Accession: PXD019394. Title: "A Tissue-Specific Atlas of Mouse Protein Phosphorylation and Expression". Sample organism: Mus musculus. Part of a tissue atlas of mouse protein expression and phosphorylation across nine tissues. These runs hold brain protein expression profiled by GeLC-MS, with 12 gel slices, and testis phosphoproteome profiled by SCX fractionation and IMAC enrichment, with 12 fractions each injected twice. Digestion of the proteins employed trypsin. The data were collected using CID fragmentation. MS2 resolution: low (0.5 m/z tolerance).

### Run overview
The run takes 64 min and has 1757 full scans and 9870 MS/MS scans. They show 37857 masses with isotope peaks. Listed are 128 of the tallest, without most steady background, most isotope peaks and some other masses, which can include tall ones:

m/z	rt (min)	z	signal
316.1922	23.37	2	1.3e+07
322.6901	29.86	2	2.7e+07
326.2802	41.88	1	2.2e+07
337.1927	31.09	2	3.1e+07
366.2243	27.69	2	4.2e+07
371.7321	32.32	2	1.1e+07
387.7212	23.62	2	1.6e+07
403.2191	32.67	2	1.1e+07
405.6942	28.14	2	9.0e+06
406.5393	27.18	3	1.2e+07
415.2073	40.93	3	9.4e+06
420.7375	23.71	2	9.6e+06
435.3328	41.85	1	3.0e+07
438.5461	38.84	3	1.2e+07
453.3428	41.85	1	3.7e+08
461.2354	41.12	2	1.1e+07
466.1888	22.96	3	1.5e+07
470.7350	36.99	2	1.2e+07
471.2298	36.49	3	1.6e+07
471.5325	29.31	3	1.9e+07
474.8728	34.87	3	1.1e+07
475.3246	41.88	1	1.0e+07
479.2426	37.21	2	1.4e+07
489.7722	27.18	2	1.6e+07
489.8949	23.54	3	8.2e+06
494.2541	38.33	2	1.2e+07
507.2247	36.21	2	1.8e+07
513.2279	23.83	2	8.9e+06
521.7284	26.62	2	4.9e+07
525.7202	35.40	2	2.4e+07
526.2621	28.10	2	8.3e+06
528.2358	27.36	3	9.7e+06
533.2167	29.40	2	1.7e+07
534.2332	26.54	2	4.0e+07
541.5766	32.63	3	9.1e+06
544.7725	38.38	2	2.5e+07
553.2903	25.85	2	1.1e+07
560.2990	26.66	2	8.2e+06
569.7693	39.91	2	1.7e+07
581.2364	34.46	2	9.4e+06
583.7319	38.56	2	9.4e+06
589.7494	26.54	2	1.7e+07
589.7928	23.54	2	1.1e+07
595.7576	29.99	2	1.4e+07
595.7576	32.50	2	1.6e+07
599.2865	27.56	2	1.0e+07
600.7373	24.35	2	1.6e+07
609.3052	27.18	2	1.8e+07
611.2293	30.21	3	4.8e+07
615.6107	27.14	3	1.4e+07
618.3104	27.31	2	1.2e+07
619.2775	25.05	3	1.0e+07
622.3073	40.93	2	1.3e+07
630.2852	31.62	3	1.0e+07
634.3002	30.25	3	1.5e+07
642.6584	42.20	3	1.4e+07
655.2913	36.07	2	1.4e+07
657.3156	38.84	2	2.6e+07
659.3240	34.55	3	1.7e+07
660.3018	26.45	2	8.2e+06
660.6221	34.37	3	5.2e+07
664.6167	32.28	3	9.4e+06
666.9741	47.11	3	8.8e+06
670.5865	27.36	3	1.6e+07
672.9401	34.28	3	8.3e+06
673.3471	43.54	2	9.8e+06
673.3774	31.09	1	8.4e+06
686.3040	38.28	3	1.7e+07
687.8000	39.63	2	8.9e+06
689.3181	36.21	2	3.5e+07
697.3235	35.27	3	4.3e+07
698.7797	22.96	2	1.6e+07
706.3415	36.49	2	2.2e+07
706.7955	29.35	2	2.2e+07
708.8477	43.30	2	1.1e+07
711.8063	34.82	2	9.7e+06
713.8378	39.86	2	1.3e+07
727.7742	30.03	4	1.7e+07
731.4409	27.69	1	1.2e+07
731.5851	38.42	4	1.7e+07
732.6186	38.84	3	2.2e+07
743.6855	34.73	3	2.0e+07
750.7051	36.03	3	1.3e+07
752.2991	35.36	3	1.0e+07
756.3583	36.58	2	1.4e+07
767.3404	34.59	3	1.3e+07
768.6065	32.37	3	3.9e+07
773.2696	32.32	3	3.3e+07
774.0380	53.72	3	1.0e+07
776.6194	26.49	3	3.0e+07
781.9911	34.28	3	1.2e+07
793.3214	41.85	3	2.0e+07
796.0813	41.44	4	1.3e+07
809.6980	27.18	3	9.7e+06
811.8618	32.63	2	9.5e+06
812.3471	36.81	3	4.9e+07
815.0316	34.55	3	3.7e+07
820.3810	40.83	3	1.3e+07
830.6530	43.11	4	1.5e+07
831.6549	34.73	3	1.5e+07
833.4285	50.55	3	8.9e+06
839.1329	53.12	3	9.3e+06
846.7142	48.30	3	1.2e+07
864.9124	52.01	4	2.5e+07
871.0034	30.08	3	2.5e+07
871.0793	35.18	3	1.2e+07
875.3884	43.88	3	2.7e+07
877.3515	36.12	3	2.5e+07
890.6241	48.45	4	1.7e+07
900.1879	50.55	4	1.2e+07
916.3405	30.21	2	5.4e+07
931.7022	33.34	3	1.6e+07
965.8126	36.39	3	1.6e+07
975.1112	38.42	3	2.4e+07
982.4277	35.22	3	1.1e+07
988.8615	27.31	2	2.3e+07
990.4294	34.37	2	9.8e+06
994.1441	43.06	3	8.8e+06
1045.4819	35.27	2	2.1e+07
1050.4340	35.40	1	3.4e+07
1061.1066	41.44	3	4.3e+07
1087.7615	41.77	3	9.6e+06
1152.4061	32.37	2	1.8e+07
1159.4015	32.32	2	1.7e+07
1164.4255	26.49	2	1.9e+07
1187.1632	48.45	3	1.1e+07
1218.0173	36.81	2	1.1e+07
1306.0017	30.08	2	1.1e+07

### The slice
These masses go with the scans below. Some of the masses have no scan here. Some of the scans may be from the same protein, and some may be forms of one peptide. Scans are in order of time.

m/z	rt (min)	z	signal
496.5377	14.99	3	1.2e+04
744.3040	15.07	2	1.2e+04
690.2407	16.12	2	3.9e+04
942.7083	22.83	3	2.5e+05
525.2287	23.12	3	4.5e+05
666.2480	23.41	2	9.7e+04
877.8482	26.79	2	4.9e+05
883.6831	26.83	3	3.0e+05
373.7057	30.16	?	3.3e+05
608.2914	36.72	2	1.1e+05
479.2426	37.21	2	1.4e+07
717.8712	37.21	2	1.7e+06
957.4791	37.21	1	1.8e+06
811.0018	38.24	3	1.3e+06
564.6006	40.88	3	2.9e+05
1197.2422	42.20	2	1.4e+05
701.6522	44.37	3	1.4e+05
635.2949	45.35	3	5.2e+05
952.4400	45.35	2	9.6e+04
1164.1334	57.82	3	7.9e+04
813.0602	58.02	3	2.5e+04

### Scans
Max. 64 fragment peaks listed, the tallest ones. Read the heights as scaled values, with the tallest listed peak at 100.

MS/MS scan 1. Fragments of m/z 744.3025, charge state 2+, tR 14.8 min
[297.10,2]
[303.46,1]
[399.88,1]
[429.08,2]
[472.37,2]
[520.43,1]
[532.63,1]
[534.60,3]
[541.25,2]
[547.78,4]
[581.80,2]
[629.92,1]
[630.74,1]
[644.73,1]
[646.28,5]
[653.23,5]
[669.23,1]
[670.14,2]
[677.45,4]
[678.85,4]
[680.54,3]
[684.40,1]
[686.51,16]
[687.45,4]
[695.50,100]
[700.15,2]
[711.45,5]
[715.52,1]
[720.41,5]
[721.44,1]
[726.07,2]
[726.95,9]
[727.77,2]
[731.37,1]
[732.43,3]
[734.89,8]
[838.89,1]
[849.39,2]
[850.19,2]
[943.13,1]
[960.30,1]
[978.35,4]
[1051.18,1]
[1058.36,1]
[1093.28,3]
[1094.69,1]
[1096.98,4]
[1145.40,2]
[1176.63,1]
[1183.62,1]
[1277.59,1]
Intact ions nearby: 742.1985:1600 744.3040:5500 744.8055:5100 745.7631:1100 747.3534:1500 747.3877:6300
Ion assignments:
297.10  b3-H3PO4
541.25  b5-H3PO4
646.28  y6-NH3
678.85  y12-H2O(2+)
695.50  prec-H3PO4(2+)
720.41  y7
721.44  y7 13C
726.95  b7-H3PO4
727.77  b7-H3PO4 13C
978.35  y9
1093.28  y10
Potential peptides:
1. LNS[+79.9663]DEEGESSGKR [0.99]

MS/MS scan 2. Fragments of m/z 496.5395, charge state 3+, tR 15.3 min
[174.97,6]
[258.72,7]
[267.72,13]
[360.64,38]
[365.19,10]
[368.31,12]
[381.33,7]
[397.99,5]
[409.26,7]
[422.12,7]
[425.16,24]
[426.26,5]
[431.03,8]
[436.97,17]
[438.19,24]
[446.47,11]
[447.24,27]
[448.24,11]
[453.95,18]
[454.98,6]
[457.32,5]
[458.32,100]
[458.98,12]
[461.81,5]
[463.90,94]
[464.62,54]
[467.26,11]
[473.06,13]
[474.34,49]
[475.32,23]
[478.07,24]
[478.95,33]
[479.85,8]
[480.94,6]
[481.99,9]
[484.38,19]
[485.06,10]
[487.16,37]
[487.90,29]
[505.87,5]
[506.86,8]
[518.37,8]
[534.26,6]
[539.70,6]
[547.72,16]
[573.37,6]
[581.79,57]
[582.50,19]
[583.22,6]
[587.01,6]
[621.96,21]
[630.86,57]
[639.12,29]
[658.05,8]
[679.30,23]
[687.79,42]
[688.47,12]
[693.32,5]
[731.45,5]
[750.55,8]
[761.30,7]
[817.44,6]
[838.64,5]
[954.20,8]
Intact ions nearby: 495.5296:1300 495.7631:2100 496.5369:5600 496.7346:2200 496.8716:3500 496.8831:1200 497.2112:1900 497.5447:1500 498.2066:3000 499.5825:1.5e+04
Ion assignments:
174.97  y1
267.72  y5(2+)
360.64  y7(2+)
365.19  y10(3+)
425.16  y8(2+)
447.24  y4
448.24  y4 13C
458.98  y12(3+)
463.90  prec-H3PO4(3+)
478.07  b8(2+)
534.26  y5
547.72  y10(2+)
581.79  y11-H3PO4(2+)
630.86  y11(2+)
639.12  b5
687.79  y12(2+)
954.20  b8
Potential peptides:
1. LNS[+79.9663]DEEGESSGKR [0.95]

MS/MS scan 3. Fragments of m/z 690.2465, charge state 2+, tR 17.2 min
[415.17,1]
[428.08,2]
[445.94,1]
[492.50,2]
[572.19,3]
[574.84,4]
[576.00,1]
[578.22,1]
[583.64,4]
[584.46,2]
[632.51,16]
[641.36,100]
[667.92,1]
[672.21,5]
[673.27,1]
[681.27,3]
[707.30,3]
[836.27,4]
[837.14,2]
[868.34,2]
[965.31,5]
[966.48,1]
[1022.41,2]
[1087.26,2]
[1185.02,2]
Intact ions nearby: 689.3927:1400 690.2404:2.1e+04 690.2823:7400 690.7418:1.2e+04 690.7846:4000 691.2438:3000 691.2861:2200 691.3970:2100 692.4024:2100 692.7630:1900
Ion assignments:
574.84  b13-H3PO4(2+)
578.22  b7
641.36  prec-H3PO4(2+)
681.27  prec-H2O(2+)
707.30  b8
836.27  b9
837.14  b9 13C
965.31  b10
966.48  b10 13C
1022.41  b11
1087.26  y12-H3PO4
Potential peptides:
1. GHPSAGAEEEGGS[+79.9663]D [0.75]
2. something unlisted [0.25]

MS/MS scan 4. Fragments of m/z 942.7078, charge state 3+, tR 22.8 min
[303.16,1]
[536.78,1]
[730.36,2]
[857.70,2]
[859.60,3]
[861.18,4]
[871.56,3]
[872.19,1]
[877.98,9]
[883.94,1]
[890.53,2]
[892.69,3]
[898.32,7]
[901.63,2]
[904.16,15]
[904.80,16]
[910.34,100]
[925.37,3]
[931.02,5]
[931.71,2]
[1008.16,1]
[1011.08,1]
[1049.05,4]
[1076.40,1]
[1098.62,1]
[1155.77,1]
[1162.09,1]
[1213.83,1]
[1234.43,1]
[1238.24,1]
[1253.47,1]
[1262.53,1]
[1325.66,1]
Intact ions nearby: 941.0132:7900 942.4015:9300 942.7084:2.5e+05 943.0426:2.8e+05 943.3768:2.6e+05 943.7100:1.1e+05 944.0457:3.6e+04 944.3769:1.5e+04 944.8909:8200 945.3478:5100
Ion assignments:
859.60  y13(2+)
877.98  b15(2+)
892.69  b16-H3PO4(2+)
910.34  prec-H3PO4(3+)
Potential peptides:
1. S[+79.9663]ASNGS[+79.9663]KTDTEEEEEQQQQKEQR [0.20]
2. SAS[+79.9663]NGS[+79.9663]KTDTEEEEEQQQQKEQR [0.20]
3. S[+79.9663]AS[+79.9663]NGSKTDTEEEEEQQQQKEQR [0.20]
4. SASNGSKT[+79.9663]DT[+79.9663]EEEEEQQQQKEQR [0.05]
5. something unlisted [0.35]
Same sequence; the site is what is uncertain.

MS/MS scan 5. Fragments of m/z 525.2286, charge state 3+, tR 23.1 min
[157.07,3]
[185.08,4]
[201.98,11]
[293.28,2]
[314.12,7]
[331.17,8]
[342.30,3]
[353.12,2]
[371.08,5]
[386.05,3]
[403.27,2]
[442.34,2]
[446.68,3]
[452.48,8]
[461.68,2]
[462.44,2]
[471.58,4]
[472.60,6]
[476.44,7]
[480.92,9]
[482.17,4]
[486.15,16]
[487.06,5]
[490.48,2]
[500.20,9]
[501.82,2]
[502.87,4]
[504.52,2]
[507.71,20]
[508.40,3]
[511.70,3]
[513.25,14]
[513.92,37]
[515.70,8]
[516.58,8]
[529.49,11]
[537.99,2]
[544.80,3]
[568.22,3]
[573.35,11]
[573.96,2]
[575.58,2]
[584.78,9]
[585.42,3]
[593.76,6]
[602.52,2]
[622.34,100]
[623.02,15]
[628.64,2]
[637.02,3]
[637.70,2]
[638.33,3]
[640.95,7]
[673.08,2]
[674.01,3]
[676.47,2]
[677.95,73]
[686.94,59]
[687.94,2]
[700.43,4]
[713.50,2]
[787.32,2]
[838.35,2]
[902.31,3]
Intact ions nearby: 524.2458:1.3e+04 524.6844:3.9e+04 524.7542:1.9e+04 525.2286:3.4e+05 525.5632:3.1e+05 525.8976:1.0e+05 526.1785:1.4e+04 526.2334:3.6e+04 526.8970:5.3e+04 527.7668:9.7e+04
Ion assignments:
185.08  b2-NH3
201.98  b2
314.12  b3-NH3
331.17  b3
442.34  y8(2+)
480.92  b10-H3PO4(2+)
486.15  y9(2+)
500.20  b5-NH3
529.49  y10(2+) or b11-H3PO4(2+)
544.80  y11-H3PO4(2+)
573.35  y12-H3PO4(2+)
584.78  y11-H2O(2+)
622.34  y12(2+)
677.95  y13-H2O(2+)
686.94  y13(2+)
Potential peptides:
1. SNEGESSLSS[+79.9663]PKGSK [0.60]
2. SNEGESSLSSPKGS[+79.9663]K [0.35]
Same sequence; the site is what is uncertain.

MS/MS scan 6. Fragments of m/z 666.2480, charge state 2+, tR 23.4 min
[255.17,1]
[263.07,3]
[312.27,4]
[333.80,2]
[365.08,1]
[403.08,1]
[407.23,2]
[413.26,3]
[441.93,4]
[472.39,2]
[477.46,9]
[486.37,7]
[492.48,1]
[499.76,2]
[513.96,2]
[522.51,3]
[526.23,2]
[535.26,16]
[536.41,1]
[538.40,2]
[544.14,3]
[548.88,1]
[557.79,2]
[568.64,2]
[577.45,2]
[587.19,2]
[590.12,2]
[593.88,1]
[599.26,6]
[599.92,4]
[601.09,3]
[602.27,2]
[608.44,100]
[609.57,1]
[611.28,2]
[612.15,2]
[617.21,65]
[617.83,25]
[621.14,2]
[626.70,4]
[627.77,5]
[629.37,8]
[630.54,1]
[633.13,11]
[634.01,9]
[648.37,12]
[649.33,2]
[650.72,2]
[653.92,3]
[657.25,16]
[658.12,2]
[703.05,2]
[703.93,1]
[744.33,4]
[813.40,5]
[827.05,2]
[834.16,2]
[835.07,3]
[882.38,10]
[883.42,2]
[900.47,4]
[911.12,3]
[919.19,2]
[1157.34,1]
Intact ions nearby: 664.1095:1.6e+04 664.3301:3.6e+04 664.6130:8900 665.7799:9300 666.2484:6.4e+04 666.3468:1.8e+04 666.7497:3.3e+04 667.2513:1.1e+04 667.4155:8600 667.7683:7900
Ion assignments:
263.07  b2
312.27  y2
407.23  y7-H3PO4(2+)
413.26  y3
486.37  y9-H3PO4(2+)
499.76  y8(2+)
535.26  y9(2+)
611.28  y5-H2O
617.21  prec-H3PO4(2+)
629.37  y5
630.54  y5 13C
657.25  prec-H2O(2+)
744.33  y6
813.40  y7-H3PO4
900.47  y8-H3PO4
919.19  b8
Potential peptides:
1. FDASS[+79.9663]DSETHR [0.90]
2. FDAS[+79.9663]SDSETHR [0.10]
Same sequence; the site is what is uncertain.

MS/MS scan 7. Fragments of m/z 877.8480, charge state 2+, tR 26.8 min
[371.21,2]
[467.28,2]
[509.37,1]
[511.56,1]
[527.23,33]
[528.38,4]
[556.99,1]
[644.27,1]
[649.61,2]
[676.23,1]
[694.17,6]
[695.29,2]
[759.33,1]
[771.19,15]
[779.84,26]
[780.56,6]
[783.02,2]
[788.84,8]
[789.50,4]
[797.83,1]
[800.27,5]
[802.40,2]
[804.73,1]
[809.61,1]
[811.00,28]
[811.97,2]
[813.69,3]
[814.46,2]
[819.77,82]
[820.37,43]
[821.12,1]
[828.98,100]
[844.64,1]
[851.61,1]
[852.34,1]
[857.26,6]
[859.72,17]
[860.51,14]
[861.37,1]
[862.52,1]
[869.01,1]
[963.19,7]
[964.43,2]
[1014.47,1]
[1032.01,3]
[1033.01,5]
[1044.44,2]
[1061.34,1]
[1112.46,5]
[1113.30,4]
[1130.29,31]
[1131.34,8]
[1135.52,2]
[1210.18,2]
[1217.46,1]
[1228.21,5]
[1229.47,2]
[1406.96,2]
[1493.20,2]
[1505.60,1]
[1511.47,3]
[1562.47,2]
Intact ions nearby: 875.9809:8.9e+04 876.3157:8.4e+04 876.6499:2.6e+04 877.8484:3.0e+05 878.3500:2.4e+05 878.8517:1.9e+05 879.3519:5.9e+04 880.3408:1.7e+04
Ion assignments:
527.23  y5
528.38  y5 13C
694.17  y6
695.29  y6 13C
759.33  y7-H3PO4
800.27  b8-H3PO4
828.98  prec-H3PO4(2+)
857.26  y7
963.19  b9-H3PO4
1061.34  b9
1130.29  b10-H3PO4
1131.34  b10-H3PO4 13C
1228.21  b10
1511.47  y13
1562.47  b14-H2O
Potential peptides:
1. RSNATNS[+79.9663]SYS[+79.9663]PPTGR [0.50]
2. RSNATNSS[+79.9663]YS[+79.9663]PPTGR [0.25]
3. RS[+79.9663]NATNSSYS[+79.9663]PPTGR [0.10]
4. RSNAT[+79.9663]NSSYS[+79.9663]PPTGR [0.10]
Same sequence; the site is what is uncertain.

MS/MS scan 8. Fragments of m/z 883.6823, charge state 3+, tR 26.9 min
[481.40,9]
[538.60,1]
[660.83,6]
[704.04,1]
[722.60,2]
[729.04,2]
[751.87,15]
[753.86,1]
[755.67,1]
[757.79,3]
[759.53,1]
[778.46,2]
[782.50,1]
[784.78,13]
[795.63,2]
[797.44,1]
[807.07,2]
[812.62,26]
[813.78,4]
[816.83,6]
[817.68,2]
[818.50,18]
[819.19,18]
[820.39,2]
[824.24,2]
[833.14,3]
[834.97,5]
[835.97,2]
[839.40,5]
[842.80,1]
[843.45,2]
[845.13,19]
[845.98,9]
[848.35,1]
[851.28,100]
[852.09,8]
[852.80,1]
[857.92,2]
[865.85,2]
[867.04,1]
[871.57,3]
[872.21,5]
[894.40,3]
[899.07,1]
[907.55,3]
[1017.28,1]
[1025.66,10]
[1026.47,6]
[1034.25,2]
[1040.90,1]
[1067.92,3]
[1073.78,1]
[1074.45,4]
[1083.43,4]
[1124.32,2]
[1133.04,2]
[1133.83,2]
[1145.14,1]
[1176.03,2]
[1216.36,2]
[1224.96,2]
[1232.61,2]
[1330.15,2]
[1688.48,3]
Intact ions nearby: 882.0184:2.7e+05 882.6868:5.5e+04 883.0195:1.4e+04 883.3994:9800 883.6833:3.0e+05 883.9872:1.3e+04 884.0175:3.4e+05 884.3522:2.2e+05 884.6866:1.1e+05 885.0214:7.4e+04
Ion assignments:
481.40  y8(2+)
784.78  y21-H3PO4(3+)
795.63  b15-H3PO4(2+)
819.19  b7-NH3
820.39  b7-NH3 13C
839.40  b16-H3PO4(2+)
845.13  b15(2+)
851.28  prec-H3PO4(3+)
907.55  y16(2+)
1224.96  y21(2+)
1688.48  b15
Potential peptides:
1. AES[+79.9663]VS[+79.9663]SDEEVHGSVDSDNQQNKK [0.35]
2. AESVS[+79.9663]S[+79.9663]DEEVHGSVDSDNQQNKK [0.35]
3. AES[+79.9663]VSS[+79.9663]DEEVHGSVDSDNQQNKK [0.30]
Same sequence; the site is what is uncertain.

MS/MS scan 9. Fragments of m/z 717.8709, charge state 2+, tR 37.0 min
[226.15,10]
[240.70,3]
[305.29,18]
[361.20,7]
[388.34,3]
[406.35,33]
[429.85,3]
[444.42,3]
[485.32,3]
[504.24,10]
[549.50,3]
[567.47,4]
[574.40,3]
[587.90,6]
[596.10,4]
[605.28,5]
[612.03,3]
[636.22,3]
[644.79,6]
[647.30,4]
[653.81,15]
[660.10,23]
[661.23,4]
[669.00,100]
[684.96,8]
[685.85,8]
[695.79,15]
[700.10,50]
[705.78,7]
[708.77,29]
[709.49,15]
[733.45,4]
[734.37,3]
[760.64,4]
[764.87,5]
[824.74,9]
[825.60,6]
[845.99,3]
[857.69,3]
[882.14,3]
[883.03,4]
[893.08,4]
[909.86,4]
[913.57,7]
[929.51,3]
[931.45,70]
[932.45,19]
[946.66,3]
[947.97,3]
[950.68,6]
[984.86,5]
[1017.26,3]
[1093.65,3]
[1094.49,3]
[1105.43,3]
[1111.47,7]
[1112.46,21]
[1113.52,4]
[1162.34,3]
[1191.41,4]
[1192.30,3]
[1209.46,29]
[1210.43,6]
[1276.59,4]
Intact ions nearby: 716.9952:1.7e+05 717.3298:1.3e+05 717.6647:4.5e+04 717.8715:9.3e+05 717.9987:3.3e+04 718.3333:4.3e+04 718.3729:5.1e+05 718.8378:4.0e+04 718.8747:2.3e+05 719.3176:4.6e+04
Ion assignments:
226.15  b2
406.35  b4-H3PO4
504.24  b4
653.81  y12(2+)
669.00  prec-H3PO4(2+)
708.77  prec-H2O(2+)
733.45  y7
931.45  y9
932.45  y9 13C
1105.43  b11-H3PO4
1111.47  y11-H3PO4
1112.46  y10
1113.52  y10 13C
1209.46  y11
1210.43  y11 13C
Potential peptides:
1. KPPT[+79.9663]PTSVLTTGR [0.98]

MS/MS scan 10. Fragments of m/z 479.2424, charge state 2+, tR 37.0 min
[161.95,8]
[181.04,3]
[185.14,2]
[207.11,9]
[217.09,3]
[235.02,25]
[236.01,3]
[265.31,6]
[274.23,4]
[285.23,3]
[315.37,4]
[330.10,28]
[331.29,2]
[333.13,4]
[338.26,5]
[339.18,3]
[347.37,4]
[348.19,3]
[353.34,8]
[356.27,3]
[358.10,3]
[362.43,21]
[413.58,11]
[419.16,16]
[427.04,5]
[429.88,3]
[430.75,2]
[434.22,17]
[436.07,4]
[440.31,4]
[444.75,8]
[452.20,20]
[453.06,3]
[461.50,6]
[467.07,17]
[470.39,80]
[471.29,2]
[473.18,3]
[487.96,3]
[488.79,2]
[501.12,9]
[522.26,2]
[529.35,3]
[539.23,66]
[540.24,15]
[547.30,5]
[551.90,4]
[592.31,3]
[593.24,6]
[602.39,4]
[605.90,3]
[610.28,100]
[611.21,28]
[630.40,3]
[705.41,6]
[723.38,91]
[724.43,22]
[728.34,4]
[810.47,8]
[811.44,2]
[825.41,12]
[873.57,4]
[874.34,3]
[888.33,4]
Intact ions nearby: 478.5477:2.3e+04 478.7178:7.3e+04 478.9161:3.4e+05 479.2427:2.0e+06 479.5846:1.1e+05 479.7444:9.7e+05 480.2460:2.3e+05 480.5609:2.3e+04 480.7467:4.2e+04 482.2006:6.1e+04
Ion assignments:
207.11  a2
217.09  b2-H2O
235.02  b2
330.10  b3-H2O
338.26  y2
348.19  b3
362.43  y6(2+)
419.16  b4
434.22  y3-H2O
452.20  y3
453.06  y3 13C
470.39  prec-H2O(2+)
522.26  y4-NH3
539.23  y4
540.24  y4 13C
593.24  y5-NH3
610.28  y5
611.21  y5 13C
705.41  y6-H2O
723.38  y6
724.43  y6 13C
810.47  y7
811.44  y7 13C
Potential peptides:
1. FSIASNYR [0.99]

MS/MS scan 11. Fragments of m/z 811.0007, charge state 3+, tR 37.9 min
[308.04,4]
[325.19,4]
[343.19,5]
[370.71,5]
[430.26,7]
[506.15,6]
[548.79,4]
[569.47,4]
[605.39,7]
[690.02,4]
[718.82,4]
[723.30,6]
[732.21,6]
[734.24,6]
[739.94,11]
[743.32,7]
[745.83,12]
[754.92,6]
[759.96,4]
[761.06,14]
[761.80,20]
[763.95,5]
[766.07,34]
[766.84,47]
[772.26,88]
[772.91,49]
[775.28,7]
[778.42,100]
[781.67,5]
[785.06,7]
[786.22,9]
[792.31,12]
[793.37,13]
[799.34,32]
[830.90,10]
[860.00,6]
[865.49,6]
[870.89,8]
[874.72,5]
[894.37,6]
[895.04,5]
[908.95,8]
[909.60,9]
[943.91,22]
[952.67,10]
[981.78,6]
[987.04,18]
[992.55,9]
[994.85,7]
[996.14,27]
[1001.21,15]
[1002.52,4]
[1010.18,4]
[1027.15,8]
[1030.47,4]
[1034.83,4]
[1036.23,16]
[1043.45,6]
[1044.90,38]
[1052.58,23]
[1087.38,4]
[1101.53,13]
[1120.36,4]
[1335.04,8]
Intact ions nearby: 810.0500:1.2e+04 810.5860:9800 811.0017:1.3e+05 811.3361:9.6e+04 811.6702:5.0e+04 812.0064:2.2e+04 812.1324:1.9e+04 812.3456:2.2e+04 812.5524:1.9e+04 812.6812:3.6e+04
Ion assignments:
325.19  b3-H2O
343.19  b3
430.26  b4
605.39  y11(2+)
718.82  y13(2+)
759.96  b15-H3PO4(2+)
772.91  y21(3+)
778.42  prec-H3PO4(3+)
793.37  y14-H2O(2+)
830.90  y15(2+)
865.49  y16-H3PO4(2+)
908.95  y17-H3PO4(2+)
952.67  y18-H3PO4(2+)
987.04  b19-H2O(2+)
992.55  y9-NH3 or y18-H2O(2+)
996.14  b19(2+) or y19-H3PO4(2+)
1001.21  y18(2+)
1036.23  y19-H2O(2+) or y19-NH3(2+)
1044.90  y19(2+)
1052.58  y20-H3PO4(2+)
1101.53  y20(2+)
Potential peptides:
1. NDLSSSS[+79.9663]GS[+79.9663]LNLSHGSSSLEHR [0.45]
2. NDLSSS[+79.9663]SGS[+79.9663]LNLSHGSSSLEHR [0.25]
3. NDLSS[+79.9663]SSGS[+79.9663]LNLSHGSSSLEHR [0.05]
4. something unlisted [0.25]
Same sequence; the site is what is uncertain.

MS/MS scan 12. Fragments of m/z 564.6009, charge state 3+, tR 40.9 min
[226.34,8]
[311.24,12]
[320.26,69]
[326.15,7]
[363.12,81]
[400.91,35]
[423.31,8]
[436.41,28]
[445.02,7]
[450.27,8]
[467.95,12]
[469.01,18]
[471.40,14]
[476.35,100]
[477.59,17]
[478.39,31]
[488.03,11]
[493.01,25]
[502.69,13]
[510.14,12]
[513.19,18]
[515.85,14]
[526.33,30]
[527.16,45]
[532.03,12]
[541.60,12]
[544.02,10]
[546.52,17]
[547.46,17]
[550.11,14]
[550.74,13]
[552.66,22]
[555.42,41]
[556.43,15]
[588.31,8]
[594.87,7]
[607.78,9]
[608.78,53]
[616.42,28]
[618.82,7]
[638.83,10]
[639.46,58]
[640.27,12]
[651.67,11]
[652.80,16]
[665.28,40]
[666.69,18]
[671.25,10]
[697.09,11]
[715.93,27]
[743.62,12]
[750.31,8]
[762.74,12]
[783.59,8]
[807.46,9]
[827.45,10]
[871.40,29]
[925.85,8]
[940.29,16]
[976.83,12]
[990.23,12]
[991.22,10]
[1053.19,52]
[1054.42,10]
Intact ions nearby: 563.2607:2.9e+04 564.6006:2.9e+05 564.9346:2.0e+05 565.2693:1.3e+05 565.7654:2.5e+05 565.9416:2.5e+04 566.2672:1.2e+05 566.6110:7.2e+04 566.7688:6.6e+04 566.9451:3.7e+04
Ion assignments:
320.26  y5(2+)
363.12  y3
476.35  y4
478.39  b9-H3PO4(2+)
527.16  b9(2+)
532.03  prec-H3PO4(3+)
608.78  b10(2+)
616.42  b11-H3PO4(2+)
639.46  y5
640.27  y5 13C
665.28  b11(2+)
666.69  b12-H3PO4(2+)
715.93  b12(2+)
750.31  b13-H2O(2+)
940.29  b8
1053.19  b9
Potential peptides:
1. KELGS[+79.9663]TEDIYITSR [0.70]
2. KELGST[+79.9663]EDIYITSR [0.20]
Same sequence; the site is what is uncertain.

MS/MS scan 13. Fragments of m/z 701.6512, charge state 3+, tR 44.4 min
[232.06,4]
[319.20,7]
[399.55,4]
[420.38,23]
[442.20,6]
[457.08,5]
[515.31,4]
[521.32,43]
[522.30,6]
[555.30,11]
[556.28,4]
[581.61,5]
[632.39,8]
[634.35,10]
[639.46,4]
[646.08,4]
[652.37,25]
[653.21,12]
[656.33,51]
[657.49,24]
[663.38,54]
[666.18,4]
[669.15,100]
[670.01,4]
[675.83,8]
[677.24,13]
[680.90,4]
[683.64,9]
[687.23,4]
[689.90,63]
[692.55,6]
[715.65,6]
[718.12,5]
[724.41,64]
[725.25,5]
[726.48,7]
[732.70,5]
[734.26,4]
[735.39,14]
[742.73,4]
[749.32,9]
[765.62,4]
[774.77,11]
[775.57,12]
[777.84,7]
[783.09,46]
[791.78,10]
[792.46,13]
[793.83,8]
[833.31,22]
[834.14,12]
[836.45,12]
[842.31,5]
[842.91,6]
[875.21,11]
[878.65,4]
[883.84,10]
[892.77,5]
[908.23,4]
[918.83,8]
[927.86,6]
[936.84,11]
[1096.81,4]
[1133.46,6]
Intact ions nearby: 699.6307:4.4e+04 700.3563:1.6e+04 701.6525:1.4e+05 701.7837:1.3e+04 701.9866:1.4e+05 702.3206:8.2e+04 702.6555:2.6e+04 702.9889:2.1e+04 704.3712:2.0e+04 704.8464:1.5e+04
Ion assignments:
232.06  y2
319.20  y3
420.38  y4
442.20  b4
521.32  y5
522.30  y5 13C
555.30  b5
556.28  b5 13C
632.39  y11(2+)
634.35  y6
639.46  b6-NH3
656.33  b6
657.49  b6 13C
669.15  prec-H3PO4(3+)
675.83  y12(2+)
724.41  y13(2+)
735.39  b13(2+) or b7-H2O
742.73  b14-H3PO4(2+)
749.32  y7
774.77  y14(2+)
783.09  b14-H2O(2+)
791.78  b14(2+)
833.31  b15-H2O(2+)
836.45  y8
842.31  b15(2+)
883.84  b16-H2O(2+)
936.84  b17(2+)
Potential peptides:
1. RDGLLTPSMS[+79.9663]ESDLTTSGR [0.85]
2. RDGLLTPSMSES[+79.9663]DLTTSGR [0.10]
3. RDGLLTPS[+79.9663]MSESDLTTSGR [0.05]
Same sequence; the site is what is uncertain.

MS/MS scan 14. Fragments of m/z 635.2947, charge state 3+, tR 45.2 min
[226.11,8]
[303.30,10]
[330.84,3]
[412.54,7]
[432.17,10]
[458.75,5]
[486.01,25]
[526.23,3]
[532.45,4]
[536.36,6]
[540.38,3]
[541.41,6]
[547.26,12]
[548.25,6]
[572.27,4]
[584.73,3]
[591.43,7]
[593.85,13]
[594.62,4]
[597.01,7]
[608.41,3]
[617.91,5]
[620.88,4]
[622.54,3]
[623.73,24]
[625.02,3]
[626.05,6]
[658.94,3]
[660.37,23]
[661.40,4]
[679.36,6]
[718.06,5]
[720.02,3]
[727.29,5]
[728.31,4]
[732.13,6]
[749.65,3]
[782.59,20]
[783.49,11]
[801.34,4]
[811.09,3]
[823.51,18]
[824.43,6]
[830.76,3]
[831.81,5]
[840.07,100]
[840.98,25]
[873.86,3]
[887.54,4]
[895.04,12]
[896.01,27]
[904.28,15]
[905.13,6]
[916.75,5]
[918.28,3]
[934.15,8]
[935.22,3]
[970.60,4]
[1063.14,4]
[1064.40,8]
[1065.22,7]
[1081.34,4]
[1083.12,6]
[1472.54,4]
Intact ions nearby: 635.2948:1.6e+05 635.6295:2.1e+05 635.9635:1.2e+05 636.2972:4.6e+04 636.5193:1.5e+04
Ion assignments:
226.11  b2
303.30  y2
330.84  y5(2+)
432.17  y3
458.75  b8-H2O(2+)
486.01  y7(2+)
547.26  y4
548.25  y4 13C
572.27  b5-NH3
593.85  y9(2+)
660.37  y5
661.40  y5 13C
679.36  b11(2+)
732.13  y11(2+)
782.59  y12(2+)
801.34  b13(2+)
823.51  y6
824.43  y6 13C
840.07  y13(2+)
895.04  y14-H2O(2+)
904.28  y14(2+)
934.15  b8
935.22  b8 13C
970.60  y7
1081.34  b9
1472.54  b12
Potential peptides:
1. PQDTFESEFYLDEKR [0.99]

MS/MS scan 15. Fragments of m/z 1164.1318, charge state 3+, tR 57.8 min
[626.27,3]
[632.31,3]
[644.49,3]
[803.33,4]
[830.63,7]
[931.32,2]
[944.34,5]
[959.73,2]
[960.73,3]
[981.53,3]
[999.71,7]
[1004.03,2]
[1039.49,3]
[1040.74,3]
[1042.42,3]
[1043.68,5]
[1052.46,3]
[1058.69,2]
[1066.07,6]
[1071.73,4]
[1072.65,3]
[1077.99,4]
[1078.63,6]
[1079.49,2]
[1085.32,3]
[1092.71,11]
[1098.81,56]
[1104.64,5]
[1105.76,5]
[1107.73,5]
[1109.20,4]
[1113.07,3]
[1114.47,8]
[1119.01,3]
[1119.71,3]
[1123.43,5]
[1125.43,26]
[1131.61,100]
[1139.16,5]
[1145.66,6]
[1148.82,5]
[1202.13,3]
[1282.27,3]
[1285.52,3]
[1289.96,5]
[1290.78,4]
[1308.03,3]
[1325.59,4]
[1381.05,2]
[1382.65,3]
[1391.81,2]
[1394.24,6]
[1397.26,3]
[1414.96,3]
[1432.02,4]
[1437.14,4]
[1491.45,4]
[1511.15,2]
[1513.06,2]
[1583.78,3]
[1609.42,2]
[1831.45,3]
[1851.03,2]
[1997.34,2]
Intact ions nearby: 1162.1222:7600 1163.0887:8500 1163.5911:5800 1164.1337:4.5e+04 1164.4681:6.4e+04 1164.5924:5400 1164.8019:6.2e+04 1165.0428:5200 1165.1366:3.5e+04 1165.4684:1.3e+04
Ion assignments:
626.27  y5-H2O
644.49  y5
931.32  y7
944.34  y15(2+)
1052.46  y17(2+)
1066.07  b19-H3PO4(2+)
1078.63  y8
1079.49  y8 13C
1114.47  b19(2+)
1131.61  prec-H3PO4(3+)
1282.27  b23-H3PO4(2+)
1285.52  y21-H3PO4(2+)
Potential peptides:
1. GPTLS[+79.9663]SSLMHS[+79.9663]ESELDS[+79.9663]DDAIFTWPDREK [0.10]
2. GPTLS[+79.9663]SSLMHSES[+79.9663]ELDS[+79.9663]DDAIFTWPDREK [0.10]
3. GPTLSS[+79.9663]SLMHS[+79.9663]ESELDS[+79.9663]DDAIFTWPDREK [0.10]
4. GPTLSS[+79.9663]SLMHSES[+79.9663]ELDS[+79.9663]DDAIFTWPDREK [0.10]
5. something unlisted [0.60]
Same sequence; the site is what is uncertain.

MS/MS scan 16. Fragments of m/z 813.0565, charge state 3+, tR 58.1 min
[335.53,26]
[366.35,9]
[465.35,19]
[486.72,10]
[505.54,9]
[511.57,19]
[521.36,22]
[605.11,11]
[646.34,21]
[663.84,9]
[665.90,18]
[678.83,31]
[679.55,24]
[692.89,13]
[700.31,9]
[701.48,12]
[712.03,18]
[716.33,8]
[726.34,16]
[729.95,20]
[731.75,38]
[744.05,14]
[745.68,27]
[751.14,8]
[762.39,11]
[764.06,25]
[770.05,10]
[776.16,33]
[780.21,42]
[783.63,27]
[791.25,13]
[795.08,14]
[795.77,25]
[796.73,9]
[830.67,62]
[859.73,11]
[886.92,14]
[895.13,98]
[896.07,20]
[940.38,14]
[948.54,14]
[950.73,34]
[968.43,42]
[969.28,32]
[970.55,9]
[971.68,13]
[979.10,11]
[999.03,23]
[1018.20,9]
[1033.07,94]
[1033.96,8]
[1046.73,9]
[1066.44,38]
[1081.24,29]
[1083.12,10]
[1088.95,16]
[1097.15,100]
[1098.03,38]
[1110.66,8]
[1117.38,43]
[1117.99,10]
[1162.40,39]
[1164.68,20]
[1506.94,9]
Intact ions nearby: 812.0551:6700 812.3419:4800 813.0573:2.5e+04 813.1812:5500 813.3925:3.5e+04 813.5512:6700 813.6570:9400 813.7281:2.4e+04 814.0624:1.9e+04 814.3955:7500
Ion assignments:
665.90  b12(2+)
729.95  b13(2+)
731.75  y12(2+)
776.16  b7
795.77  y13(2+) or b14(2+)
895.13  b16(2+)
1162.40  y20(2+)
Potential peptides:
1. NVSQ[+0.9840]SQMAKLNQQMAKMMDPR [0.25]
2. NVSQSQ[+0.9840]MAKLNQQMAKMMDPR [0.20]
3. N[+0.9840]VSQSQMAKLNQQMAKMMDPR [0.20]
4. something unlisted [0.35]
Same sequence; the site is what is uncertain.

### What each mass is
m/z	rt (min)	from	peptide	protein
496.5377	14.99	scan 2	LNS[+79.9663]DEEGESSGKR	Leo1
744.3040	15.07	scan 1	LNS[+79.9663]DEEGESSGKR	Leo1
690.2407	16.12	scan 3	GHPSAGAEEEGGS[+79.9663]D (uncertain)	Eif3b, if the peptide is right
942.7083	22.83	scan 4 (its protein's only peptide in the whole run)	S[+79.9663]ASNGS[+79.9663]KTDTEEEEEQQQQKEQR (only a guess)	Tcf20, if the peptide is right (rests on one peptide)
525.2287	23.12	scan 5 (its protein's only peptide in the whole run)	SNEGESSLSS[+79.9663]PKGSK (site uncertain)	Uncharacterized protein CXorf49 homolog (Q9D454) (rests on one peptide)
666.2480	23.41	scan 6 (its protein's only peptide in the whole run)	FDASS[+79.9663]DSETHR (site uncertain)	Cep97 (rests on one peptide)
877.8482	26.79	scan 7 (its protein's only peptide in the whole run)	RSNATNS[+79.9663]SYS[+79.9663]PPTGR (site uncertain)	Tiam1 (rests on one peptide)
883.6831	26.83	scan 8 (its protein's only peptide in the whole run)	AES[+79.9663]VS[+79.9663]SDEEVHGSVDSDNQQNKK (site uncertain)	Zhx1 (rests on one peptide)
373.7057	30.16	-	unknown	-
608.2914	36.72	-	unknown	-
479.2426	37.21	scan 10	FSIASNYR	Serpina3k
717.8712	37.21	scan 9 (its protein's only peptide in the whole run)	KPPT[+79.9663]PTSVLTTGR	Wdr62 (rests on one peptide)
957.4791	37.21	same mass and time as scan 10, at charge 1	FSIASNYR	Serpina3k
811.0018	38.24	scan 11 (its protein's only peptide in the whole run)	NDLSSSS[+79.9663]GS[+79.9663]LNLSHGSSSLEHR (only a guess)	Arhgef10, if the peptide is right (rests on one peptide)
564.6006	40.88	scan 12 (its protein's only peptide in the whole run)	KELGS[+79.9663]TEDIYITSR (site uncertain)	Daam2 (rests on one peptide)
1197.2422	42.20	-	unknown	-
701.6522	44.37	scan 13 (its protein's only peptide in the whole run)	RDGLLTPSMS[+79.9663]ESDLTTSGR (site uncertain)	Ptpn21 (rests on one peptide)
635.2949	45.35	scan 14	PQDTFESEFYLDEKR	Serpina3k (or a close relative)
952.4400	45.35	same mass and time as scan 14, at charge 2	PQDTFESEFYLDEKR	Serpina3k (or a close relative)
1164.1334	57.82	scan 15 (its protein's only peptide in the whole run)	GPTLS[+79.9663]SSLMHS[+79.9663]ESELDS[+79.9663]DDAIFTWPDREK (only a guess)	Kiaa0319l, if the peptide is right (rests on one peptide)
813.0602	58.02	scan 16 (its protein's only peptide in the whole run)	NVSQ[+0.9840]SQMAKLNQQMAKMMDPR (only a guess)	Srp54, if the peptide is right (rests on one peptide)

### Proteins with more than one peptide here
- Scans 10 and 14: 2 peptides of Serine protease inhibitor A3K (Serpina3k, P07759). These scans cover residues 222-236 and 315-322 of its 418 residues. 1 of the peptides could also come from a close relative.